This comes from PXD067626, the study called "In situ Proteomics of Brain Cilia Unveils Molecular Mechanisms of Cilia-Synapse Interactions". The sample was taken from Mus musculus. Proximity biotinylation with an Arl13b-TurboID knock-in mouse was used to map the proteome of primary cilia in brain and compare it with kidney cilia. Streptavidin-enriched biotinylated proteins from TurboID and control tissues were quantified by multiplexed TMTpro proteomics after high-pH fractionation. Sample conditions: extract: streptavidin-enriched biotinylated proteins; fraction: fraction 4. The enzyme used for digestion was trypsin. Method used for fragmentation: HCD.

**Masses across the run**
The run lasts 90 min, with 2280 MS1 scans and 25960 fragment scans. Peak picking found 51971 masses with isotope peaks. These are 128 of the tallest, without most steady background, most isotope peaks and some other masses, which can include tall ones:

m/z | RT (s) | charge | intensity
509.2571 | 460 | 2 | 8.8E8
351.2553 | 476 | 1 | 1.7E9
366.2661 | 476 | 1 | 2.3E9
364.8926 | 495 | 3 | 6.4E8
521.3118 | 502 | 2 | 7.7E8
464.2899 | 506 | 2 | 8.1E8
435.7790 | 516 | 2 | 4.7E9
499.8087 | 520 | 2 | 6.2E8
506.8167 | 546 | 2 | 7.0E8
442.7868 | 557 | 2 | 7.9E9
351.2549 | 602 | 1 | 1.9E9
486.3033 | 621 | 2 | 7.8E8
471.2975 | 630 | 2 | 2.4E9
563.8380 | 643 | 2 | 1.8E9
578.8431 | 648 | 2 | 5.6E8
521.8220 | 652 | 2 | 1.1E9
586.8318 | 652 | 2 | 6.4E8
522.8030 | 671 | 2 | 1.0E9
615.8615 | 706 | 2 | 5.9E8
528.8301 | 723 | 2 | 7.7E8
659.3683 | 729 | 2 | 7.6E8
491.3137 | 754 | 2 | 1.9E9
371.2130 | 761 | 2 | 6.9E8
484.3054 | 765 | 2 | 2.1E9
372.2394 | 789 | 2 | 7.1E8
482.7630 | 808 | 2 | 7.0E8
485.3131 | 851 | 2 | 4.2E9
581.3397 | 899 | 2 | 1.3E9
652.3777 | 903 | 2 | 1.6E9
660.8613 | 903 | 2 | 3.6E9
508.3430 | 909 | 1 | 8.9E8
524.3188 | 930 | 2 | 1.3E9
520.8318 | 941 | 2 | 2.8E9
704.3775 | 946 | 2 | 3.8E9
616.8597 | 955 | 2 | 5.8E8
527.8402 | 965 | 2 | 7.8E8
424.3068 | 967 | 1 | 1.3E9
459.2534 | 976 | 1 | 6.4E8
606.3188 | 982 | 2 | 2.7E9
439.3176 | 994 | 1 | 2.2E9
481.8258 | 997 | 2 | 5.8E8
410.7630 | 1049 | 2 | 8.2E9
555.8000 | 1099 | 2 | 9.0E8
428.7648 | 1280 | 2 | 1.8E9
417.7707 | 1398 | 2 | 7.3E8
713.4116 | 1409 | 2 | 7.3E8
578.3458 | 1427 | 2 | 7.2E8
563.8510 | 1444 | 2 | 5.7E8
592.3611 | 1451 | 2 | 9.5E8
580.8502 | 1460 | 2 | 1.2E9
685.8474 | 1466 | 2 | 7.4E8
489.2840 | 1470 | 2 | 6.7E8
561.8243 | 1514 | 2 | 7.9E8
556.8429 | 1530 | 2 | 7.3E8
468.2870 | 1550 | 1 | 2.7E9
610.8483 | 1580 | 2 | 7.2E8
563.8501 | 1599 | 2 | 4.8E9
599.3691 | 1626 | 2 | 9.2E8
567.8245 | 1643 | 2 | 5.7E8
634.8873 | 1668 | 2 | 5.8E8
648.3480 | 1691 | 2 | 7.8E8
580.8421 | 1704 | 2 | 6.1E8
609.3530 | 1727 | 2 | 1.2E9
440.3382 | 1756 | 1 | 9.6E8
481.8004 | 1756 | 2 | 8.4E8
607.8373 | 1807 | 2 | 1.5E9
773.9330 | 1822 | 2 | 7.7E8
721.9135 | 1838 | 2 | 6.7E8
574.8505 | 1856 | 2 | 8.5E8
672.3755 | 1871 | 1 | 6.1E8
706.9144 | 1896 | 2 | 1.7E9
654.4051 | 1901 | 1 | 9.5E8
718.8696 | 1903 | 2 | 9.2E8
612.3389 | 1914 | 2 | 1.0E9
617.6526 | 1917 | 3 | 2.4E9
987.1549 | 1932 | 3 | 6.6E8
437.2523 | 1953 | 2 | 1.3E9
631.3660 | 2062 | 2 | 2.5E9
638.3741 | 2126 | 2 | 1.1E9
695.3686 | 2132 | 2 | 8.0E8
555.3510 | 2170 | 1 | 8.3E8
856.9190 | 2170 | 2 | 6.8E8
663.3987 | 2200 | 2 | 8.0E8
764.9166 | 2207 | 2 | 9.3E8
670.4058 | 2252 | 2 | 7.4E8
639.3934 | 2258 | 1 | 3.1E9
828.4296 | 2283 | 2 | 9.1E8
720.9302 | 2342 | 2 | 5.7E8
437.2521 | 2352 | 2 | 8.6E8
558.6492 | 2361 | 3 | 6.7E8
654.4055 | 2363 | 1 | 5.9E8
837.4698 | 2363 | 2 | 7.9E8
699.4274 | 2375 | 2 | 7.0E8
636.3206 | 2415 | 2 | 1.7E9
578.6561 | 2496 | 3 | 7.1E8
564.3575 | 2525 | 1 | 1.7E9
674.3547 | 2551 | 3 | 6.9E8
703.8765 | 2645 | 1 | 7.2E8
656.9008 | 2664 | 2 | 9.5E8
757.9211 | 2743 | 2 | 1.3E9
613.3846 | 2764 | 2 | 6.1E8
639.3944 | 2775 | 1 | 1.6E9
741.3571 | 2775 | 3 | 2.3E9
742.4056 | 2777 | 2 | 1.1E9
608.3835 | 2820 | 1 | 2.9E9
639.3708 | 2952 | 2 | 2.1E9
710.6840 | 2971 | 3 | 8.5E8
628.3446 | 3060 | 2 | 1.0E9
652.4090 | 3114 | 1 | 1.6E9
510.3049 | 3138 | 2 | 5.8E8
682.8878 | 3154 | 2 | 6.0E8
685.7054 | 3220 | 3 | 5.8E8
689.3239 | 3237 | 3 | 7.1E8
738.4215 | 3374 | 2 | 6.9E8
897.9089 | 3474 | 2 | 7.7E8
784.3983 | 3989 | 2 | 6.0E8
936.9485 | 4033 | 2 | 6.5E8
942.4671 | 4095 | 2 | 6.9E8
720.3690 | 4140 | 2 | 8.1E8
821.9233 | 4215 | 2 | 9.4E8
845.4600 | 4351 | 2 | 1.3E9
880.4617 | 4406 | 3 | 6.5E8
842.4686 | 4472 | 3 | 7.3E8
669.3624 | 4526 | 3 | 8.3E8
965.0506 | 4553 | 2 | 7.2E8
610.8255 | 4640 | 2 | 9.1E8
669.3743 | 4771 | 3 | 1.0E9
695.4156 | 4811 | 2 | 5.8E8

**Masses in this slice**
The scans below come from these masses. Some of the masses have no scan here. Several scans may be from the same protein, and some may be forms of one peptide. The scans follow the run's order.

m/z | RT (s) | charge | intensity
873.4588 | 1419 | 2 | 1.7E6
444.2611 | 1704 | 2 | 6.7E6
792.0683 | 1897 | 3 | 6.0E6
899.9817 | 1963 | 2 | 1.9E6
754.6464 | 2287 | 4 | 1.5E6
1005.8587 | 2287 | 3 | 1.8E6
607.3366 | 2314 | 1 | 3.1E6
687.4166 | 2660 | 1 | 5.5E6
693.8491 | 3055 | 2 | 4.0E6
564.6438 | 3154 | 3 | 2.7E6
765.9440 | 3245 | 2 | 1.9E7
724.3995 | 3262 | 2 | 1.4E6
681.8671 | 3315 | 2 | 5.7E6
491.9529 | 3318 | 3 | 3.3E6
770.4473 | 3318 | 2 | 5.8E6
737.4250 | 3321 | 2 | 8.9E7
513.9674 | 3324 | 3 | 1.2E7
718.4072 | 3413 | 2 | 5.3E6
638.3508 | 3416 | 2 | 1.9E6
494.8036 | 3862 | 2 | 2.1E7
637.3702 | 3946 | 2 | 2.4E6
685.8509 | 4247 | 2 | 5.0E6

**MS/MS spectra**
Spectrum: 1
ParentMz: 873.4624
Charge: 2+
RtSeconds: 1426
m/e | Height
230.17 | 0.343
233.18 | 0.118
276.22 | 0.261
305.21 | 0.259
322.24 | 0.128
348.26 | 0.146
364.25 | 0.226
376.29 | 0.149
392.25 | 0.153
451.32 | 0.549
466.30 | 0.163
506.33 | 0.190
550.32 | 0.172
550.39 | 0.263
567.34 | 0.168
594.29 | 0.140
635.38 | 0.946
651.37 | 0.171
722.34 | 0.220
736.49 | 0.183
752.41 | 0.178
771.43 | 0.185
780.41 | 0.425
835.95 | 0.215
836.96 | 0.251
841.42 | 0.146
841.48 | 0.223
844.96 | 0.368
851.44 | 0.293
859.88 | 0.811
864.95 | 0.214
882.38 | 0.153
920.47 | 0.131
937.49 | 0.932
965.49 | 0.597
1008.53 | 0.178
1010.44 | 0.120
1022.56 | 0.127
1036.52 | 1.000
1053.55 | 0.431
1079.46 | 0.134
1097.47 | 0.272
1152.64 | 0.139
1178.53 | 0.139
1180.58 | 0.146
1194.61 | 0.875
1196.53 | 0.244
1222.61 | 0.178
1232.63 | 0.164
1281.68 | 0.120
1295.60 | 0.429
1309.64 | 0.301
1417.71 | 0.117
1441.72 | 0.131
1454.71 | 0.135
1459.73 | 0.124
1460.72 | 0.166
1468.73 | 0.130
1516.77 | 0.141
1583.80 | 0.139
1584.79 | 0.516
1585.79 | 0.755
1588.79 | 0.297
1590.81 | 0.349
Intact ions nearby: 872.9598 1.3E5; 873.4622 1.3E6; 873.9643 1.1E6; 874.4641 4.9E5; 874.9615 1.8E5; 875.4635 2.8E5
What each peak is:
y1 451.32
y2 550.39
y4 736.49
y7 1152.64
y8 1281.68
b2 594.29
b3 722.34
b4 882.38
b5 1010.44
b6 1097.47
b7 1196.53
b8 1295.60
b6-H2O 1079.46
b7-H2O 1178.53
parent-NH3^2 864.95
intact tag 305.21
ID: [TMTpro]-C[Carbamidomethyl]EQC[Carbamidomethyl]QSVVK[TMTpro]
Estimated probability: 0.99
Source protein: NAD-dependent protein deacetylase sirtuin-2 (Sirt2, Q8VDQ8)

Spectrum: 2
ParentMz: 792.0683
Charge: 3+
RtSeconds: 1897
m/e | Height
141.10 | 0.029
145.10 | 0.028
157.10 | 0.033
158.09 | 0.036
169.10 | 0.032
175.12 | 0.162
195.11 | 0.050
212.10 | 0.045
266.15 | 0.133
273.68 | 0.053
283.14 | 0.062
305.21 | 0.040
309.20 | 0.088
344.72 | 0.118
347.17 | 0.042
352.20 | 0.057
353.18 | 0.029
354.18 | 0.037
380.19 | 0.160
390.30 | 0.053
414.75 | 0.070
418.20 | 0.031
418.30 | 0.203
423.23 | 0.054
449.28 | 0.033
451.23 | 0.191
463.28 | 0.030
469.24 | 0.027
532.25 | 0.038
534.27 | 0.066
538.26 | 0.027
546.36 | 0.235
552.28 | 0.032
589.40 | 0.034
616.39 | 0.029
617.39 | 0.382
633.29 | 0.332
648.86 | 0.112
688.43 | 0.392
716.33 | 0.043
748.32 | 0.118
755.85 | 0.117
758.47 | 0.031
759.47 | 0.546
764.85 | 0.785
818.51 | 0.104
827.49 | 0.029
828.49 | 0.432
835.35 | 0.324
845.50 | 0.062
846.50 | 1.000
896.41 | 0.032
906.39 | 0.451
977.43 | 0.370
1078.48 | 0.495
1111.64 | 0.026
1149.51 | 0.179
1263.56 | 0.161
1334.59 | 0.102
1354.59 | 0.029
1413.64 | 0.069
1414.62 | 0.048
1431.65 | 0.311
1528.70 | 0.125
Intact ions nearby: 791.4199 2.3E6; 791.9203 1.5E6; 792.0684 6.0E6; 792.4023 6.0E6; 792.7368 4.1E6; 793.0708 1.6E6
What each peak is:
y1 175.12
y3 347.17
y4 418.20
y5 532.25
y6 633.29
y7 748.32
y8 835.35
y9 906.39
y10 977.43
y11 1078.48
y12 1149.51
y13 1263.56
y14 1334.59
y15 1431.65
y15^2 716.33
y16 1528.70
y16^2 764.85
b1 418.30
b2 546.36
b3 617.39
b4 688.43
b5 759.47
b6 846.50
b9 1111.64
y1-NH3 158.09
y15-H2O 1413.64
y15-NH3 1414.62
y16-H2O^2 755.85
b6-H2O 828.49
a1 390.30
a3 589.40
a6 818.51
internal PA-CO 141.10
internal PA 169.10
internal PP 195.11
internal PPA 266.15
internal PAN 283.14
internal ASPP 353.18
internal PANA 354.18
internal PPAN 380.19
internal PPANA 451.23
internal PPANAT 552.28
intact tag 305.21
ID: [TMTpro]-IQAAASPPANATAASDTNAGDR
Estimated probability: 0.99
Source protein: Glycogen synthase kinase-3 beta (Gsk3b, Q9WV60)

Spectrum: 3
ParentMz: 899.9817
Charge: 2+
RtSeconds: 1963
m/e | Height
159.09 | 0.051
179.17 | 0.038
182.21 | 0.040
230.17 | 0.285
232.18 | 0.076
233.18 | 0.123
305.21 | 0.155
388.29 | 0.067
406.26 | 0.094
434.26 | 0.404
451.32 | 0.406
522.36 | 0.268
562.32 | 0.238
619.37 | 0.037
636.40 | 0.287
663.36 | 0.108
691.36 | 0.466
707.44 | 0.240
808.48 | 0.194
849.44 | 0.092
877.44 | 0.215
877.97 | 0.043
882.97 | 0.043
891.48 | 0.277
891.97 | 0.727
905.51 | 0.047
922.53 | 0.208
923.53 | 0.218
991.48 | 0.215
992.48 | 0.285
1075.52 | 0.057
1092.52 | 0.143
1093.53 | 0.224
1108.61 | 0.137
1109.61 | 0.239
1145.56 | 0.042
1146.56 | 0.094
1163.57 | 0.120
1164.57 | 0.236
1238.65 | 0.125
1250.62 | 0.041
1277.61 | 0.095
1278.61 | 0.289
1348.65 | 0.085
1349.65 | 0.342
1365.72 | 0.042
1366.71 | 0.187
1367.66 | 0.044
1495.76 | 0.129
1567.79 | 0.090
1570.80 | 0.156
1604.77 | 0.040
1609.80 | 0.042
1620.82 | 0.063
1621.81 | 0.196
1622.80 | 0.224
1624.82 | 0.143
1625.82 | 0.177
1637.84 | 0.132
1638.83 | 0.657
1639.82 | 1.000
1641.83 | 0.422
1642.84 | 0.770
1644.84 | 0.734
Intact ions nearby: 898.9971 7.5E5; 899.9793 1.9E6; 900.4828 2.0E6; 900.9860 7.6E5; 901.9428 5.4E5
What each peak is:
y1 451.32
y2 522.36
y3 636.40
y4 707.44
y5 808.48
y6 922.53
y7 1108.61
y9 1365.72
b1 434.26
b2 562.32
b3 691.36
b4 877.44
b5 991.48
b6 1092.52
b7 1163.57
b8 1277.61
b9 1348.65
y3-NH3 619.37
y6-NH3 905.51
b7-H2O 1145.56
a1 406.26
a3 663.36
a4 849.44
immonium W 159.09
intact tag 305.21
y6 M+1 923.53
ID: [TMTpro]-EQEWNTANAK[TMTpro]
Estimated probability: 0.99
Source protein: RAB7A-interacting MON1-CCZ1 complex subunit 1 (Rimoc1, Q8BR90)

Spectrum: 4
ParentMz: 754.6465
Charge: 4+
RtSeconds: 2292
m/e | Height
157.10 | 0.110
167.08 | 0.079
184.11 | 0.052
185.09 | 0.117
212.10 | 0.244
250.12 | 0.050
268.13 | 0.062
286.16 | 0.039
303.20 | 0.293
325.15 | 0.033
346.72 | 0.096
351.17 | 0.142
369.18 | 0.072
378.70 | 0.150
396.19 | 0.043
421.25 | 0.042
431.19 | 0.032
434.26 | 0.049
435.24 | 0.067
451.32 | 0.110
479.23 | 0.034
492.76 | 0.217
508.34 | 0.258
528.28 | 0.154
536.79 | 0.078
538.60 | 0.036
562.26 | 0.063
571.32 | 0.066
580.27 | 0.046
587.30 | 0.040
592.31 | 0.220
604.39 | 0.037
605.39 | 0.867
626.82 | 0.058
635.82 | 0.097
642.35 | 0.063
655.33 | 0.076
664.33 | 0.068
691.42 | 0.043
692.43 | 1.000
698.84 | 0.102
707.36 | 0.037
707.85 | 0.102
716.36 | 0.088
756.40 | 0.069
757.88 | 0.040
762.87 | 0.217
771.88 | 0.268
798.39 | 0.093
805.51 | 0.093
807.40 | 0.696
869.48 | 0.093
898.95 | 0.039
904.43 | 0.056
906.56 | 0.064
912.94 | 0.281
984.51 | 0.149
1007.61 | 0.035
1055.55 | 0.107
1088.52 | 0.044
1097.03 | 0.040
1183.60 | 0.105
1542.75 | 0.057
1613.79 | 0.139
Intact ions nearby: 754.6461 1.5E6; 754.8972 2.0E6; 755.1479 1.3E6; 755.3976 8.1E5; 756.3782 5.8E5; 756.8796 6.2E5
What each peak is:
y1 451.32
y2 508.34
y3 605.39
y3^2 303.20
y4 692.43
y4^2 346.72
y5 805.51
y6 906.56
y7 1007.61
b1 434.26
b2 571.32
b2^2 286.16
b3 642.35
b4 756.40
b4^2 378.70
b5 869.48
b5^2 435.24
b6 984.51
b6^2 492.76
b7 1055.55
b7^2 528.28
b8 1183.60
b8^2 592.31
b9^2 635.82
b10^2 664.33
b11^2 707.85
b12 1542.75
b12^2 771.88
b13 1613.79
b13^2 807.40
b15^2 912.94
b9-H2O^2 626.82
b10-H2O^2 655.33
b11-H2O^2 698.84
b12-H2O^2 762.87
b13-H2O^2 798.39
b15-NH3^2 904.43
b19-H2O^2 1097.03
internal PS-CO 157.10
internal PS-H2O 167.08
internal PN-CO 184.11
internal PS 185.09
internal PN 212.10
internal PNPS 396.19
internal PSTTIS 587.30
ID: [TMTpro]-EHANIDAQSGSQAPNPSTTISPGK[TMTpro]
Estimated probability: 0.99
Source protein: NAD-dependent protein deacetylase sirtuin-2 (Sirt2, Q8VDQ8)

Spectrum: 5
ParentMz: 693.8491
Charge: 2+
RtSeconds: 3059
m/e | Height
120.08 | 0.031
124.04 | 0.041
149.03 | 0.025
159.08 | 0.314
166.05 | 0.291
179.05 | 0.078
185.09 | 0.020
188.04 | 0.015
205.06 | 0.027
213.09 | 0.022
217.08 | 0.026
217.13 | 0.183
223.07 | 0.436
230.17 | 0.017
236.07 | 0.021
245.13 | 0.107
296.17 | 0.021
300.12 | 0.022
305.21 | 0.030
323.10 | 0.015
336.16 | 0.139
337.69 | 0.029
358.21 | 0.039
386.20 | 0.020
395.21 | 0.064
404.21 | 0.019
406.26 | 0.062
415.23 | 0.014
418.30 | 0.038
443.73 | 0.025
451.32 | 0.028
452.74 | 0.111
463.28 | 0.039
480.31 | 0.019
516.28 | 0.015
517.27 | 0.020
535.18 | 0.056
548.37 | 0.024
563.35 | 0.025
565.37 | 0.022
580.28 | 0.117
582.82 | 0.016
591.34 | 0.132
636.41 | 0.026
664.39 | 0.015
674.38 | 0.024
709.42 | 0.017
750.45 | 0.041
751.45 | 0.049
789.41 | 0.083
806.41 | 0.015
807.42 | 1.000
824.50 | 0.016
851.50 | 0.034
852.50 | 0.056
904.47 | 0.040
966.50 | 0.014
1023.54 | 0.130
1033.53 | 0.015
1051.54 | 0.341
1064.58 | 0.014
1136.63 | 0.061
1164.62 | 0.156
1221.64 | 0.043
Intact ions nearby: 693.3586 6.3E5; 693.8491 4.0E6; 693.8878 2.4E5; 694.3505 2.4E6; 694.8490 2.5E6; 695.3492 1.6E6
What each peak is:
y1 166.05
y2 223.07
y3 336.16
y5 580.28
b1 406.26
b2 463.28
b3 591.34
b5 807.42
b6 904.47
b7 1051.54
b8 1164.62
b9 1221.64
y2-CH4SO 159.08
y2-H2O 205.06
y5-CH4SO 516.28
b4-H2O 674.38
b5-H2O 789.41
b7-H2O 1033.53
a3 563.35
a7 1023.54
a8 1136.63
internal DP-CO 185.09
internal DP 213.09
internal TD 217.08
internal PF-CO 217.13
internal PF 245.13
internal PFL 358.21
internal PFLG 415.23
immonium F 120.08
intact tag 305.21
ID: [TMTpro]-TGQTDPFLGM[Oxidation]
Estimated probability: 0.99
Source protein: NAD-dependent protein deacetylase sirtuin-2 (Sirt2, Q8VDQ8)

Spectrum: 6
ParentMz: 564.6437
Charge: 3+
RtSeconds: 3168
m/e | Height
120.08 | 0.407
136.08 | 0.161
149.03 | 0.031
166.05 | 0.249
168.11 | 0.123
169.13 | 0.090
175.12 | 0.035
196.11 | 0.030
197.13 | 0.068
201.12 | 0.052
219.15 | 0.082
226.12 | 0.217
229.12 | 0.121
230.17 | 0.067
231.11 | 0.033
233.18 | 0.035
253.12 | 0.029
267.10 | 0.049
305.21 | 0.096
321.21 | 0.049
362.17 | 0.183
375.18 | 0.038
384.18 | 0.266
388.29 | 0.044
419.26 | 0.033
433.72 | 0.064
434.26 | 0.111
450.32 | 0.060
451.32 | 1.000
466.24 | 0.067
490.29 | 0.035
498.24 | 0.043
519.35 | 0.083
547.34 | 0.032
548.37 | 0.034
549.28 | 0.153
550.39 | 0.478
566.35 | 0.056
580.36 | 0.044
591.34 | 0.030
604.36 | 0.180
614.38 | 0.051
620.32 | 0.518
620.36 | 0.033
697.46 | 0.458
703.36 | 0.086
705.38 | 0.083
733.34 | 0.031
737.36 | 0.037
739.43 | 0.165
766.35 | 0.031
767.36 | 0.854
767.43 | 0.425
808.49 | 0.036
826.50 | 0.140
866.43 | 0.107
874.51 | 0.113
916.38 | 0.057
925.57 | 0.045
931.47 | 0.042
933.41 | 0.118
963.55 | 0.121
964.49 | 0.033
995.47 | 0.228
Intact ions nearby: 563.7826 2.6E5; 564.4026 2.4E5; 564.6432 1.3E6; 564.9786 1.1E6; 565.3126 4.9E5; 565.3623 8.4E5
What each peak is:
y1 451.32
y2 550.39
y3 697.46
y4 826.50
y5 925.57
b1 434.26
b2 549.28
b3 620.32
b4 767.36
b5 866.43
b6 995.47
y4-H2O 808.49
b4-CH4SO 703.36
b6-CH4SO 931.47
internal VE-CO 201.12
internal VE 229.12
immonium F 120.08
intact tag 305.21
ID: [TMTpro]-EDAM[Oxidation]VEFVK[TMTpro]
Estimated probability: 0.99
Source protein: Golgi resident protein GCP60 (Acbd3, Q8BMP6)

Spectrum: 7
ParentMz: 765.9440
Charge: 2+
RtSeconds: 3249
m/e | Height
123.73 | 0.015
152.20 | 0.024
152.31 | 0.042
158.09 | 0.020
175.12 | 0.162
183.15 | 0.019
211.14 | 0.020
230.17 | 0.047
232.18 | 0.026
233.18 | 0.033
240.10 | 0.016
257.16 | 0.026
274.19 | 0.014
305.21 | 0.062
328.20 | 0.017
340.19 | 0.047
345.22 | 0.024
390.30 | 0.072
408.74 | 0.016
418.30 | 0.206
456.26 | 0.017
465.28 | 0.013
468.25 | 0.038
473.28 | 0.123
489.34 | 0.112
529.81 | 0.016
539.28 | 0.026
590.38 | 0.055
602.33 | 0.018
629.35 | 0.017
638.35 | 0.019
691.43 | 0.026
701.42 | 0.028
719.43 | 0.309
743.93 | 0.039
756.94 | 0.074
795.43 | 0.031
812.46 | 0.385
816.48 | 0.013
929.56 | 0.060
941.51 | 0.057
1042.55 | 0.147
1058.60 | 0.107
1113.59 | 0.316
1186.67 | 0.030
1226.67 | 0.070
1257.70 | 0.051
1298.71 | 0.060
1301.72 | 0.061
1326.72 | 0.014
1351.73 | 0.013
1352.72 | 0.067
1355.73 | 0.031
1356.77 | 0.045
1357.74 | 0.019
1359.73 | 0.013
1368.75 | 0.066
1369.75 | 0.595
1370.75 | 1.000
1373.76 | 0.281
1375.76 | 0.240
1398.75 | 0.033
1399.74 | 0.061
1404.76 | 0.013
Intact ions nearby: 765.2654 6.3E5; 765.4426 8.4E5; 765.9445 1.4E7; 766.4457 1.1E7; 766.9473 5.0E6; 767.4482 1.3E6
What each peak is:
y1 175.12
y2 274.19
y3 345.22
y4 473.28
y5 602.33
y7 812.46
y8 941.51
y9 1042.55
y10 1113.59
b1 418.30
b2 489.34
b3 590.38
b4 719.43
b5 816.48
b6 929.56
b7 1058.60
b8 1186.67
b9 1257.70
b10 1356.77
y1-NH3 158.09
y2-NH3 257.16
y3-NH3 328.20
y4-NH3 456.26
y7-NH3 795.43
b4-H2O 701.42
a1 390.30
a4 691.43
parent-H2O^2 756.94
internal PL-CO 183.15
internal PL 211.14
internal EPL 340.19
internal PLEQ 468.25
internal PLEQA 539.28
internal PLEQAV 638.35
intact tag 305.21
ID: [TMTpro]-LATEPLEQAVR
Estimated probability: 0.99
Source protein: Cysteine--tRNA ligase, cytoplasmic (Cars1, Q9ER72)

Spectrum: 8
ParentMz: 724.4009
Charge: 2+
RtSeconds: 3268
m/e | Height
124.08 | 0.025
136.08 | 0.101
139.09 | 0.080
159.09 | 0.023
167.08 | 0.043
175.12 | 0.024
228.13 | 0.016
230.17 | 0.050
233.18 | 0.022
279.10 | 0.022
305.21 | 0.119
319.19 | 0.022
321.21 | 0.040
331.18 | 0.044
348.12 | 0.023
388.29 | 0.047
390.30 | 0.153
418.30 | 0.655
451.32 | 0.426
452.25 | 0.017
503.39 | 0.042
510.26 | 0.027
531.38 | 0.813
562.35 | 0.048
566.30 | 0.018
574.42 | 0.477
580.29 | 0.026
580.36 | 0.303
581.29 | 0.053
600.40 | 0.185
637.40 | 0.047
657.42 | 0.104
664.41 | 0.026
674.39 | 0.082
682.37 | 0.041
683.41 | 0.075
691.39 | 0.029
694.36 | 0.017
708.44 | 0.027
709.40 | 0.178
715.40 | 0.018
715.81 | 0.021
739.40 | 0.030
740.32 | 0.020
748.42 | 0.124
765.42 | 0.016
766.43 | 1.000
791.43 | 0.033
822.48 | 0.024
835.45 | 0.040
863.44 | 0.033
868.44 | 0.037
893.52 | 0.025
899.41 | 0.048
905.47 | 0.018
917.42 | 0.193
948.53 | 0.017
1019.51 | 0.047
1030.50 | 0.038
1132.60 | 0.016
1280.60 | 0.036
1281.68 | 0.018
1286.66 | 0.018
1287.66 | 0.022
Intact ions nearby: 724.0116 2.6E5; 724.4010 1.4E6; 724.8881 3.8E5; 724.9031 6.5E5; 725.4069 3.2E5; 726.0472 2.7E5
What each peak is:
y1 451.32
y2 580.36
y3 709.40
y4 766.43
y5 917.42
y6 1030.50
b1 418.30
b2 531.38
b3 682.37
b4 739.40
b5 868.44
y2-H2O 562.35
y3-H2O 691.39
y4-H2O 748.42
y5-H2O 899.41
a1 390.30
a2 503.39
parent-H2O^2 715.40
intact tag 305.21
ID: [TMTpro]-LLC[Trioxidation]GEEK[TMTpro]
Estimated probability: 0.90
Source protein: RAB7A-interacting MON1-CCZ1 complex subunit 1 (Rimoc1, Q8BR90)

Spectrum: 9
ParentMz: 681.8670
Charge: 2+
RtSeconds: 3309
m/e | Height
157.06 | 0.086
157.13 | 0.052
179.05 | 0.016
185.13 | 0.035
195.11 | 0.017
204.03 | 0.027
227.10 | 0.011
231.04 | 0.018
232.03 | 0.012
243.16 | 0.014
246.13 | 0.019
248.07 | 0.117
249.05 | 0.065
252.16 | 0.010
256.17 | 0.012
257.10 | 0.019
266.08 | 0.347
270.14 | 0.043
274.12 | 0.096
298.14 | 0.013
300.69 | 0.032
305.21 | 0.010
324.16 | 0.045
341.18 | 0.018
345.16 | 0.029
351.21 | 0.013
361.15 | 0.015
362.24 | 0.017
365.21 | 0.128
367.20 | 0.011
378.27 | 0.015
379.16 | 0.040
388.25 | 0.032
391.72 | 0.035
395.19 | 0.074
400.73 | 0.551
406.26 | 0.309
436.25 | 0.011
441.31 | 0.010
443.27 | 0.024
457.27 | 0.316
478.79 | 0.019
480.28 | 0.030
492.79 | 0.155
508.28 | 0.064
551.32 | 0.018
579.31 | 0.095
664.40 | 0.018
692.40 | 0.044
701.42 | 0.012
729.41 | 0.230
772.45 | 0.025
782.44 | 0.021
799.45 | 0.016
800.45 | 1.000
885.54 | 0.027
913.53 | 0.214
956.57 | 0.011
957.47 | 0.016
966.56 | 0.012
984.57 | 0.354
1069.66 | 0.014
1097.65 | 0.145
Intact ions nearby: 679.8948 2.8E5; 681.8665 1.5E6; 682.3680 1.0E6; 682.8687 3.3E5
What each peak is:
y2 266.08
y3 379.16
y9 957.47
b1 406.26
b4 729.41
b5 800.45
b6 913.53
b7 984.57
b8 1097.65
y2-H2O 248.07
y3-H2O 361.15
b5-H2O 782.44
b7-H2O 966.56
a1 378.27
a4 701.42
a5 772.45
a6 885.54
a7 956.57
a8 1069.66
internal AI-CO 157.13
internal AI 185.13
internal PP 195.11
internal PE 227.10
internal LC[Carbamidomethyl]-CO 246.13
internal AIA 256.17
internal LC[Carbamidomethyl] 274.12
internal PEA 298.14
internal PPE 324.16
internal ALC[Carbamidomethyl] 345.16
internal PPEA 395.19
internal PPEAI 508.28
internal PPEAIA 579.31
intact tag 305.21
ID: [TMTpro]-TPPEAIALC[Carbamidomethyl]S
Estimated probability: 0.99
Source protein: Glycogen synthase kinase-3 beta (Gsk3b, Q9WV60) (or a close relative)

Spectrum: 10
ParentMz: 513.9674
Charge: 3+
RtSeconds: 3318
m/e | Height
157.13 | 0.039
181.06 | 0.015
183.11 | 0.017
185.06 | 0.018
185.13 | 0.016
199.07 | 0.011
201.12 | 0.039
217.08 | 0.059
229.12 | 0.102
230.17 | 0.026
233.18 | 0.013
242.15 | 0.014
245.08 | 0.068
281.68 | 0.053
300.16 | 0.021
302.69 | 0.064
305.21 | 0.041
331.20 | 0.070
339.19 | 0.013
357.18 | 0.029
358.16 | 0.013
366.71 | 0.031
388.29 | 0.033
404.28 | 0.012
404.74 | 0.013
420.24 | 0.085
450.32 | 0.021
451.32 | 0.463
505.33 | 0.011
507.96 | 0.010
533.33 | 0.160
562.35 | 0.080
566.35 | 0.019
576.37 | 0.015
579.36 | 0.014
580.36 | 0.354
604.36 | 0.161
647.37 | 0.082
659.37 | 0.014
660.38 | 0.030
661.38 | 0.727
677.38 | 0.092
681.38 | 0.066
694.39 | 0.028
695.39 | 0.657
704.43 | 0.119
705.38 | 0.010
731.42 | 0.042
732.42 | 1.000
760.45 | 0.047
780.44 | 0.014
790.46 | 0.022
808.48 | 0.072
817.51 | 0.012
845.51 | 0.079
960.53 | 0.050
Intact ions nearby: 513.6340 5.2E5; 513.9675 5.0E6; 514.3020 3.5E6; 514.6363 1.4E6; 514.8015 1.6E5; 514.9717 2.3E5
What each peak is:
y1 451.32
y2 580.36
y3 695.39
y4 808.48
y4^2 404.74
b1 420.24
b2 533.33
b3 604.36
b4 661.38
b5 732.42
b6 845.51
b7 960.53
y2-H2O 562.35
y2-H2O^2 281.68
y3-H2O 677.38
y3-H2O^2 339.19
y4-H2O 790.46
a2 505.33
a3 576.37
a5 704.43
a6 817.51
parent-H2O^3 507.96
internal LA-CO 157.13
internal LA 185.13
internal LD-CO 201.12
internal DE-CO 217.08
internal LD 229.12
internal LAG 242.15
internal DE 245.08
internal ALD 300.16
internal GALD 357.18
internal LDE 358.16
intact tag 305.21
ID: [TMTpro]-DLAGALDEK[TMTpro]
Estimated probability: 0.99
Source protein: ADP-ribosylation factor-like protein 8A (Arl8a, Q8VEH3)

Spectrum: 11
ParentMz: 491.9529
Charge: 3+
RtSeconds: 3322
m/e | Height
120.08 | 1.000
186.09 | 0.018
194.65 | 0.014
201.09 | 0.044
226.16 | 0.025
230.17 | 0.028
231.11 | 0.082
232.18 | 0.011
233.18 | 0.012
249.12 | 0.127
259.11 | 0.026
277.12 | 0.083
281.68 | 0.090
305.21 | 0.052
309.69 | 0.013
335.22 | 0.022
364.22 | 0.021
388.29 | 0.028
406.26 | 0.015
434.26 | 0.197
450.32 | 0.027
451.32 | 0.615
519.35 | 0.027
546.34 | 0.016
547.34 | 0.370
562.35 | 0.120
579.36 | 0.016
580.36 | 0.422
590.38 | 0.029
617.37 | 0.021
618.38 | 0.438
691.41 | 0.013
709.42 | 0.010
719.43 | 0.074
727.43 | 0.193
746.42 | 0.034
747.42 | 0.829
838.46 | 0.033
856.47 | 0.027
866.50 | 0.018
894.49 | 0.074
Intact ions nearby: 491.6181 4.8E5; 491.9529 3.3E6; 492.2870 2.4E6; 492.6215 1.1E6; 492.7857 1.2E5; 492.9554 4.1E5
What each peak is:
y1 451.32
y1^2 226.16
y2 580.36
y3 727.43
y3^2 364.22
y4 856.47
b1 434.26
b2 547.34
b3 618.38
b4 747.42
b5 894.49
y2-H2O 562.35
y2-H2O^2 281.68
y3-H2O 709.42
y4-H2O 838.46
a1 406.26
a2 519.35
a3 590.38
a4 719.43
a5 866.50
internal AE 201.09
internal EF-CO 249.12
internal EF-H2O 259.11
internal EF 277.12
immonium F 120.08
intact tag 305.21
ID: [TMTpro]-ELAEFEK[TMTpro]
Estimated probability: 0.99
Source protein: Thialysine N-epsilon-acetyltransferase (Sat2, Q6P8J2)

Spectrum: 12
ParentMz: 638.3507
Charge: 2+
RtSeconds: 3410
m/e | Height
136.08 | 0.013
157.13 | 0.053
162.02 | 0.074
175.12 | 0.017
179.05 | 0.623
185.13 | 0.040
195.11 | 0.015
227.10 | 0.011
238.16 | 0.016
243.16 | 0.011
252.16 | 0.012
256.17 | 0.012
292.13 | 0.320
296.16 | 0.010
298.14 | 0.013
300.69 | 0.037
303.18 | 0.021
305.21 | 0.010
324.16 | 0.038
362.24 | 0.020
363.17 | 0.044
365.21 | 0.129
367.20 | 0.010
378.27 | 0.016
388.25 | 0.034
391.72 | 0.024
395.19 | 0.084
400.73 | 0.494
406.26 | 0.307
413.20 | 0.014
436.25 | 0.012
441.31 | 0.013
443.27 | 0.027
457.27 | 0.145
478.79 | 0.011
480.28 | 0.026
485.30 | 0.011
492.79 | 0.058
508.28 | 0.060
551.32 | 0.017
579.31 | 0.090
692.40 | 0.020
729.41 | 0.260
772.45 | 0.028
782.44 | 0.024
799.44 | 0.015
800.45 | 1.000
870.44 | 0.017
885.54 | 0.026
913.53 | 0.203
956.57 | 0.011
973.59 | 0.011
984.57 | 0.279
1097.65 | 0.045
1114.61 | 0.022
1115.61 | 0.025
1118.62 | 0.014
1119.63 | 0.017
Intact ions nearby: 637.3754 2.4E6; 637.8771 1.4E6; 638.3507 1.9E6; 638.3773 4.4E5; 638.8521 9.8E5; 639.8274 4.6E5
Compared with scan 9, this peptide measures about 87.03 Da lighter. Shared peaks include scan 9's b1, b4, b5, b6, b7 and b8. Moved by the same mass: scan 9's y2 to 179.05 (y1 here), y3 to 292.13 (y2 here), y9 to 870.44 (y8 here).
What each peak is:
y1 179.05
y2 292.13
y3 363.17
y8 870.44
b1 406.26
b4 729.41
b5 800.45
b6 913.53
b7 984.57
b8 1097.65
b2-H2O 485.30
b5-H2O 782.44
a1 378.27
a5 772.45
a6 885.54
a7 956.57
internal AI-CO 157.13
internal AI 185.13
internal PP 195.11
internal PE 227.10
internal AIA 256.17
internal PEA 298.14
internal PPE 324.16
internal PPEA 395.19
internal PPEAI 508.28
internal PPEAIA 579.31
intact tag 305.21
ID: [TMTpro]-TPPEAIALC[Carbamidomethyl]
Estimated probability: 0.99
Source protein: Glycogen synthase kinase-3 beta (Gsk3b, Q9WV60) (or a close relative)

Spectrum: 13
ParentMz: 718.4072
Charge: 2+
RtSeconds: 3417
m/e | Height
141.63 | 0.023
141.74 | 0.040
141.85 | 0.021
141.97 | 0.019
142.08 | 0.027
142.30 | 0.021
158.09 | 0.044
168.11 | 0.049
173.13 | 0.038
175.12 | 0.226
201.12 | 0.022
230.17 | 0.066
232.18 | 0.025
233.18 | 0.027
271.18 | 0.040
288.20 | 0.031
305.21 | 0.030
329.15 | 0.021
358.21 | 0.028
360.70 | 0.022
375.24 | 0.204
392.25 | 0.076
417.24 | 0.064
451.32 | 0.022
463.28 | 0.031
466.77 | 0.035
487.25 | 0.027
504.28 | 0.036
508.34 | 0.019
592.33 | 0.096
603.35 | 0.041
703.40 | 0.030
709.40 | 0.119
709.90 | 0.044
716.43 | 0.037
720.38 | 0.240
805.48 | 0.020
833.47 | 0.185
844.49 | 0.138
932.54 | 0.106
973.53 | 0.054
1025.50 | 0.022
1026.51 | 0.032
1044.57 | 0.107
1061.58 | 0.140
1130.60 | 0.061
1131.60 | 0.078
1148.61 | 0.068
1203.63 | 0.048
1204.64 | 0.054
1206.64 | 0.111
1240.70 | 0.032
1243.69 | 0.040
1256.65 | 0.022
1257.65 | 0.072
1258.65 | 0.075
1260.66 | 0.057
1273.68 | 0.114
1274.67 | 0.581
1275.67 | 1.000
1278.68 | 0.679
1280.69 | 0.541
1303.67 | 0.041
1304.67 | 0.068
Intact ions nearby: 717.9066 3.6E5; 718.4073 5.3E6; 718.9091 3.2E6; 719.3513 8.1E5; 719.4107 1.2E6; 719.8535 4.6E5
What each peak is:
y1 175.12
y2 288.20
y3 375.24
y4 504.28
y5 603.35
y6 716.43
y7 844.49
y8 973.53
y9 1044.57
b1 392.25
b2 463.28
b3 592.33
b4 720.38
b5 833.47
b6 932.54
b7 1061.58
b8 1148.61
y1-NH3 158.09
y2-NH3 271.18
y3-NH3 358.21
y4-NH3 487.25
b8-H2O 1130.60
b9-H2O 1243.69
a5 805.48
parent-H2O^2 709.40
parent-NH3^2 709.90
internal AEQ 329.15
intact tag 305.21
b8-H2O M+1 1131.60
ID: [TMTpro]-SAEQIVESIR
Estimated probability: 0.99
Source protein: Protein SCO2 homolog, mitochondrial (Sco2, Q8VCL2)

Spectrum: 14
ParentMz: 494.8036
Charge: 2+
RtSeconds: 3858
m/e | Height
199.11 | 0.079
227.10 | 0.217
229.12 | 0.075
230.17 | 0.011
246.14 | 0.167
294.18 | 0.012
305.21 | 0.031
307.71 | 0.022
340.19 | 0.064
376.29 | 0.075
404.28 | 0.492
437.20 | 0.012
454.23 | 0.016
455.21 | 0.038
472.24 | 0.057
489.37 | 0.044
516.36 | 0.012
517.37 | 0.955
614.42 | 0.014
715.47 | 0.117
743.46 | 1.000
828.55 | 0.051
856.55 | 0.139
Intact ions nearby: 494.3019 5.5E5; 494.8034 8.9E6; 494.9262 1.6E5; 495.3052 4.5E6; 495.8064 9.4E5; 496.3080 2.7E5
What each peak is:
y3 246.14
y5 472.24
b2 517.37
b3 614.42
b4 743.46
y5-H2O 454.23
a2 489.37
a4 715.47
internal PE-CO 199.11
internal PE 227.10
intact tag 305.21
ID: [TMTpro]-LVPEAVG
Estimated probability: 0.70
Source protein: Cysteine--tRNA ligase, cytoplasmic (Cars1, Q9ER72), if the peptide is right

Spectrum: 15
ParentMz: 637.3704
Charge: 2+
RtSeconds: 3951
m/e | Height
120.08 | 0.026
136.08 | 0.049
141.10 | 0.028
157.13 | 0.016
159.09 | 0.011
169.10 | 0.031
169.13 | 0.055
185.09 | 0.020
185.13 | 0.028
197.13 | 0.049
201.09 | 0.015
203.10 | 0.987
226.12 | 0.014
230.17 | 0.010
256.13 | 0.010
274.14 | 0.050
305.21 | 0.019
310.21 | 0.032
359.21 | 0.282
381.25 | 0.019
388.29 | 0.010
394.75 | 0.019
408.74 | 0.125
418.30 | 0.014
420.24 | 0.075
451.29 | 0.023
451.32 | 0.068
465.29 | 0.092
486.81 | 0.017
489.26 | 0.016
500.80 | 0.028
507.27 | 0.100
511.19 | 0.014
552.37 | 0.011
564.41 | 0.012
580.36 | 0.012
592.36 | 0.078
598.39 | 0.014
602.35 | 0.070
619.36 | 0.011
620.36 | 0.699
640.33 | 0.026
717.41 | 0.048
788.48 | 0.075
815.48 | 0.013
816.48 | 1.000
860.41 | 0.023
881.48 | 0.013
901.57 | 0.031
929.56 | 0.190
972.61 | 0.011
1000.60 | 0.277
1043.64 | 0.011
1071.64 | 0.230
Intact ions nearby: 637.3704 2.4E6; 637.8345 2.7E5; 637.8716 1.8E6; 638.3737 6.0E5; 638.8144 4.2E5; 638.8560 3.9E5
What each peak is:
y2 203.10
y3 274.14
b1 420.24
b2 507.27
b3 620.36
b4 717.41
b5 816.48
b6 929.56
b7 1000.60
b8 1071.64
y2-H2O 185.09
y3-H2O 256.13
b2-H2O 489.26
b3-H2O 602.35
a3 592.36
a5 788.48
a6 901.57
a7 972.61
a8 1043.64
internal AP-CO 141.10
internal IA-CO 157.13
internal AP 169.10
internal PV-CO 169.13
internal IA 185.13
internal PV 197.13
internal LPV 310.21
internal PVIA 381.25
intact tag 305.21
ID: [TMTpro]-DSLPVIAAPS
Estimated probability: 0.99
Source protein: Golgi resident protein GCP60 (Acbd3, Q8BMP6)

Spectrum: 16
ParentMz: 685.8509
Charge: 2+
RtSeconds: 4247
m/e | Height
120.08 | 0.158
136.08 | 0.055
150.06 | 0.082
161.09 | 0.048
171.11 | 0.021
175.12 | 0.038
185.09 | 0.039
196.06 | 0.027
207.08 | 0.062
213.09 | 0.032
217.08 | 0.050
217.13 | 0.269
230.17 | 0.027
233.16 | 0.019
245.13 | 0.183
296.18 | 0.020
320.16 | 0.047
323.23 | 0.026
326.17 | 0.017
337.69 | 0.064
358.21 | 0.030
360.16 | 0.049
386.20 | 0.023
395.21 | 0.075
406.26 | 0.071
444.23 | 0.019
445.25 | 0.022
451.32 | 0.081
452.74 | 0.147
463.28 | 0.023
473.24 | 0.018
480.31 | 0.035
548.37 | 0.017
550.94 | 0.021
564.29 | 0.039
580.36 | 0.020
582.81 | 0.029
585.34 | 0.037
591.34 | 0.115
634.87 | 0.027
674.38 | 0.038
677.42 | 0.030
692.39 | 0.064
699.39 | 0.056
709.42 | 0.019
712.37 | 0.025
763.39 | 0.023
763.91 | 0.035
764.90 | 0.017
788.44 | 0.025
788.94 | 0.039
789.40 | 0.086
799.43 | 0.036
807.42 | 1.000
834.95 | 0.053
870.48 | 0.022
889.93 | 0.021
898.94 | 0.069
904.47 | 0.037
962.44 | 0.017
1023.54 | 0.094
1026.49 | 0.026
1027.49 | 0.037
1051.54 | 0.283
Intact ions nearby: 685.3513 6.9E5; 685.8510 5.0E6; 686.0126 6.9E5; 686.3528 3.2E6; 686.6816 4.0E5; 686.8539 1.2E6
Against scan 5, the neutral mass is about 16.00 Da lighter. The peaks in common include scan 5's b1, b2, b3, b5, b6 and b7. Moved by the same mass: scan 5's y1 to 150.06, y2 to 207.08, y3 to 320.16, y5 to 564.29.
What each peak is:
y1 150.06
y2 207.08
y3 320.16
y5 564.29
b1 406.26
b2 463.28
b3 591.34
b4 692.39
b5 807.42
b6 904.47
b7 1051.54
b4-H2O 674.38
b5-H2O 789.40
a7 1023.54
internal LG 171.11
internal DP-CO 185.09
internal DP 213.09
internal TD 217.08
internal PF-CO 217.13
internal PF 245.13
internal PFL 358.21
internal DPF 360.16
internal DPFL 473.24
immonium F 120.08
ID: [TMTpro]-TGQTDPFLGM
Estimated probability: 0.99
Source protein: NAD-dependent protein deacetylase sirtuin-2 (Sirt2, Q8VDQ8)

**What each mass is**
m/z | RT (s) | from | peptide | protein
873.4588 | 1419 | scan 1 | [TMTpro]-C[Carbamidomethyl]EQC[Carbamidomethyl]QSVVK[TMTpro] | Sirt2
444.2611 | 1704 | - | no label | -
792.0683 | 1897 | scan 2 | [TMTpro]-IQAAASPPANATAASDTNAGDR | Gsk3b
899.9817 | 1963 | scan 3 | [TMTpro]-EQEWNTANAK[TMTpro] | Rimoc1
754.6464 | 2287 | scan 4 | [TMTpro]-EHANIDAQSGSQAPNPSTTISPGK[TMTpro] | Sirt2
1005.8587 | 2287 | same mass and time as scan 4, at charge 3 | [TMTpro]-EHANIDAQSGSQAPNPSTTISPGK[TMTpro] | Sirt2
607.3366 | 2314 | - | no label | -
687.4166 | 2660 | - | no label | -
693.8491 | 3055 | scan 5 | [TMTpro]-TGQTDPFLGM[Oxidation] | Sirt2
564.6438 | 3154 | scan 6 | [TMTpro]-EDAM[Oxidation]VEFVK[TMTpro] | Acbd3
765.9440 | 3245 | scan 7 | [TMTpro]-LATEPLEQAVR | Cars1
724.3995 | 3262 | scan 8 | [TMTpro]-LLC[Trioxidation]GEEK[TMTpro] | Rimoc1
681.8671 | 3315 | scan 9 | [TMTpro]-TPPEAIALC[Carbamidomethyl]S | Gsk3b (or a close relative)
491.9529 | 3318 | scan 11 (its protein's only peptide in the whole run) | [TMTpro]-ELAEFEK[TMTpro] | Sat2 (rests on one peptide)
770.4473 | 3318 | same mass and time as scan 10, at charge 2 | [TMTpro]-DLAGALDEK[TMTpro] | Arl8a
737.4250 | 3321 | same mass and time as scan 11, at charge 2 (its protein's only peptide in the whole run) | [TMTpro]-ELAEFEK[TMTpro] | Sat2 (rests on one peptide)
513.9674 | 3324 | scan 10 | [TMTpro]-DLAGALDEK[TMTpro] | Arl8a
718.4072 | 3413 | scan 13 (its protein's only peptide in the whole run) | [TMTpro]-SAEQIVESIR | Sco2 (rests on one peptide)
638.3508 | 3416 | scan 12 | [TMTpro]-TPPEAIALC[Carbamidomethyl] | Gsk3b (or a close relative)
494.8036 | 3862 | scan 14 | [TMTpro]-LVPEAVG (uncertain) | Cars1, if the peptide is right
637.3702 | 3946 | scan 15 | [TMTpro]-DSLPVIAAPS | Acbd3
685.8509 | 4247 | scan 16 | [TMTpro]-TGQTDPFLGM | Sirt2

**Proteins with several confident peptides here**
- Scans 1, 4, 5 and 16: 3 peptides of NAD-dependent protein deacetylase sirtuin-2 (Sirt2, Q8VDQ8). These scans cover residues 221-229, 290-299 and 348-371 of its 389 residues.
- Scans 2, 9 and 12: 3 peptides of Glycogen synthase kinase-3 beta (Gsk3b, Q9WV60). These scans cover residues 309-318 and 384-405 of its 420 residues. 2 of the peptides could also come from a close relative.
- Scans 3 and 8: 2 peptides of RAB7A-interacting MON1-CCZ1 complex subunit 1 (Rimoc1, Q8BR90). These scans cover residues 49-55 and 274-283 of its 294 residues.
- Scans 6 and 15: 2 peptides of Golgi resident protein GCP60 (Acbd3, Q8BMP6). These scans cover residues 152-160 and 361-370 of its 525 residues.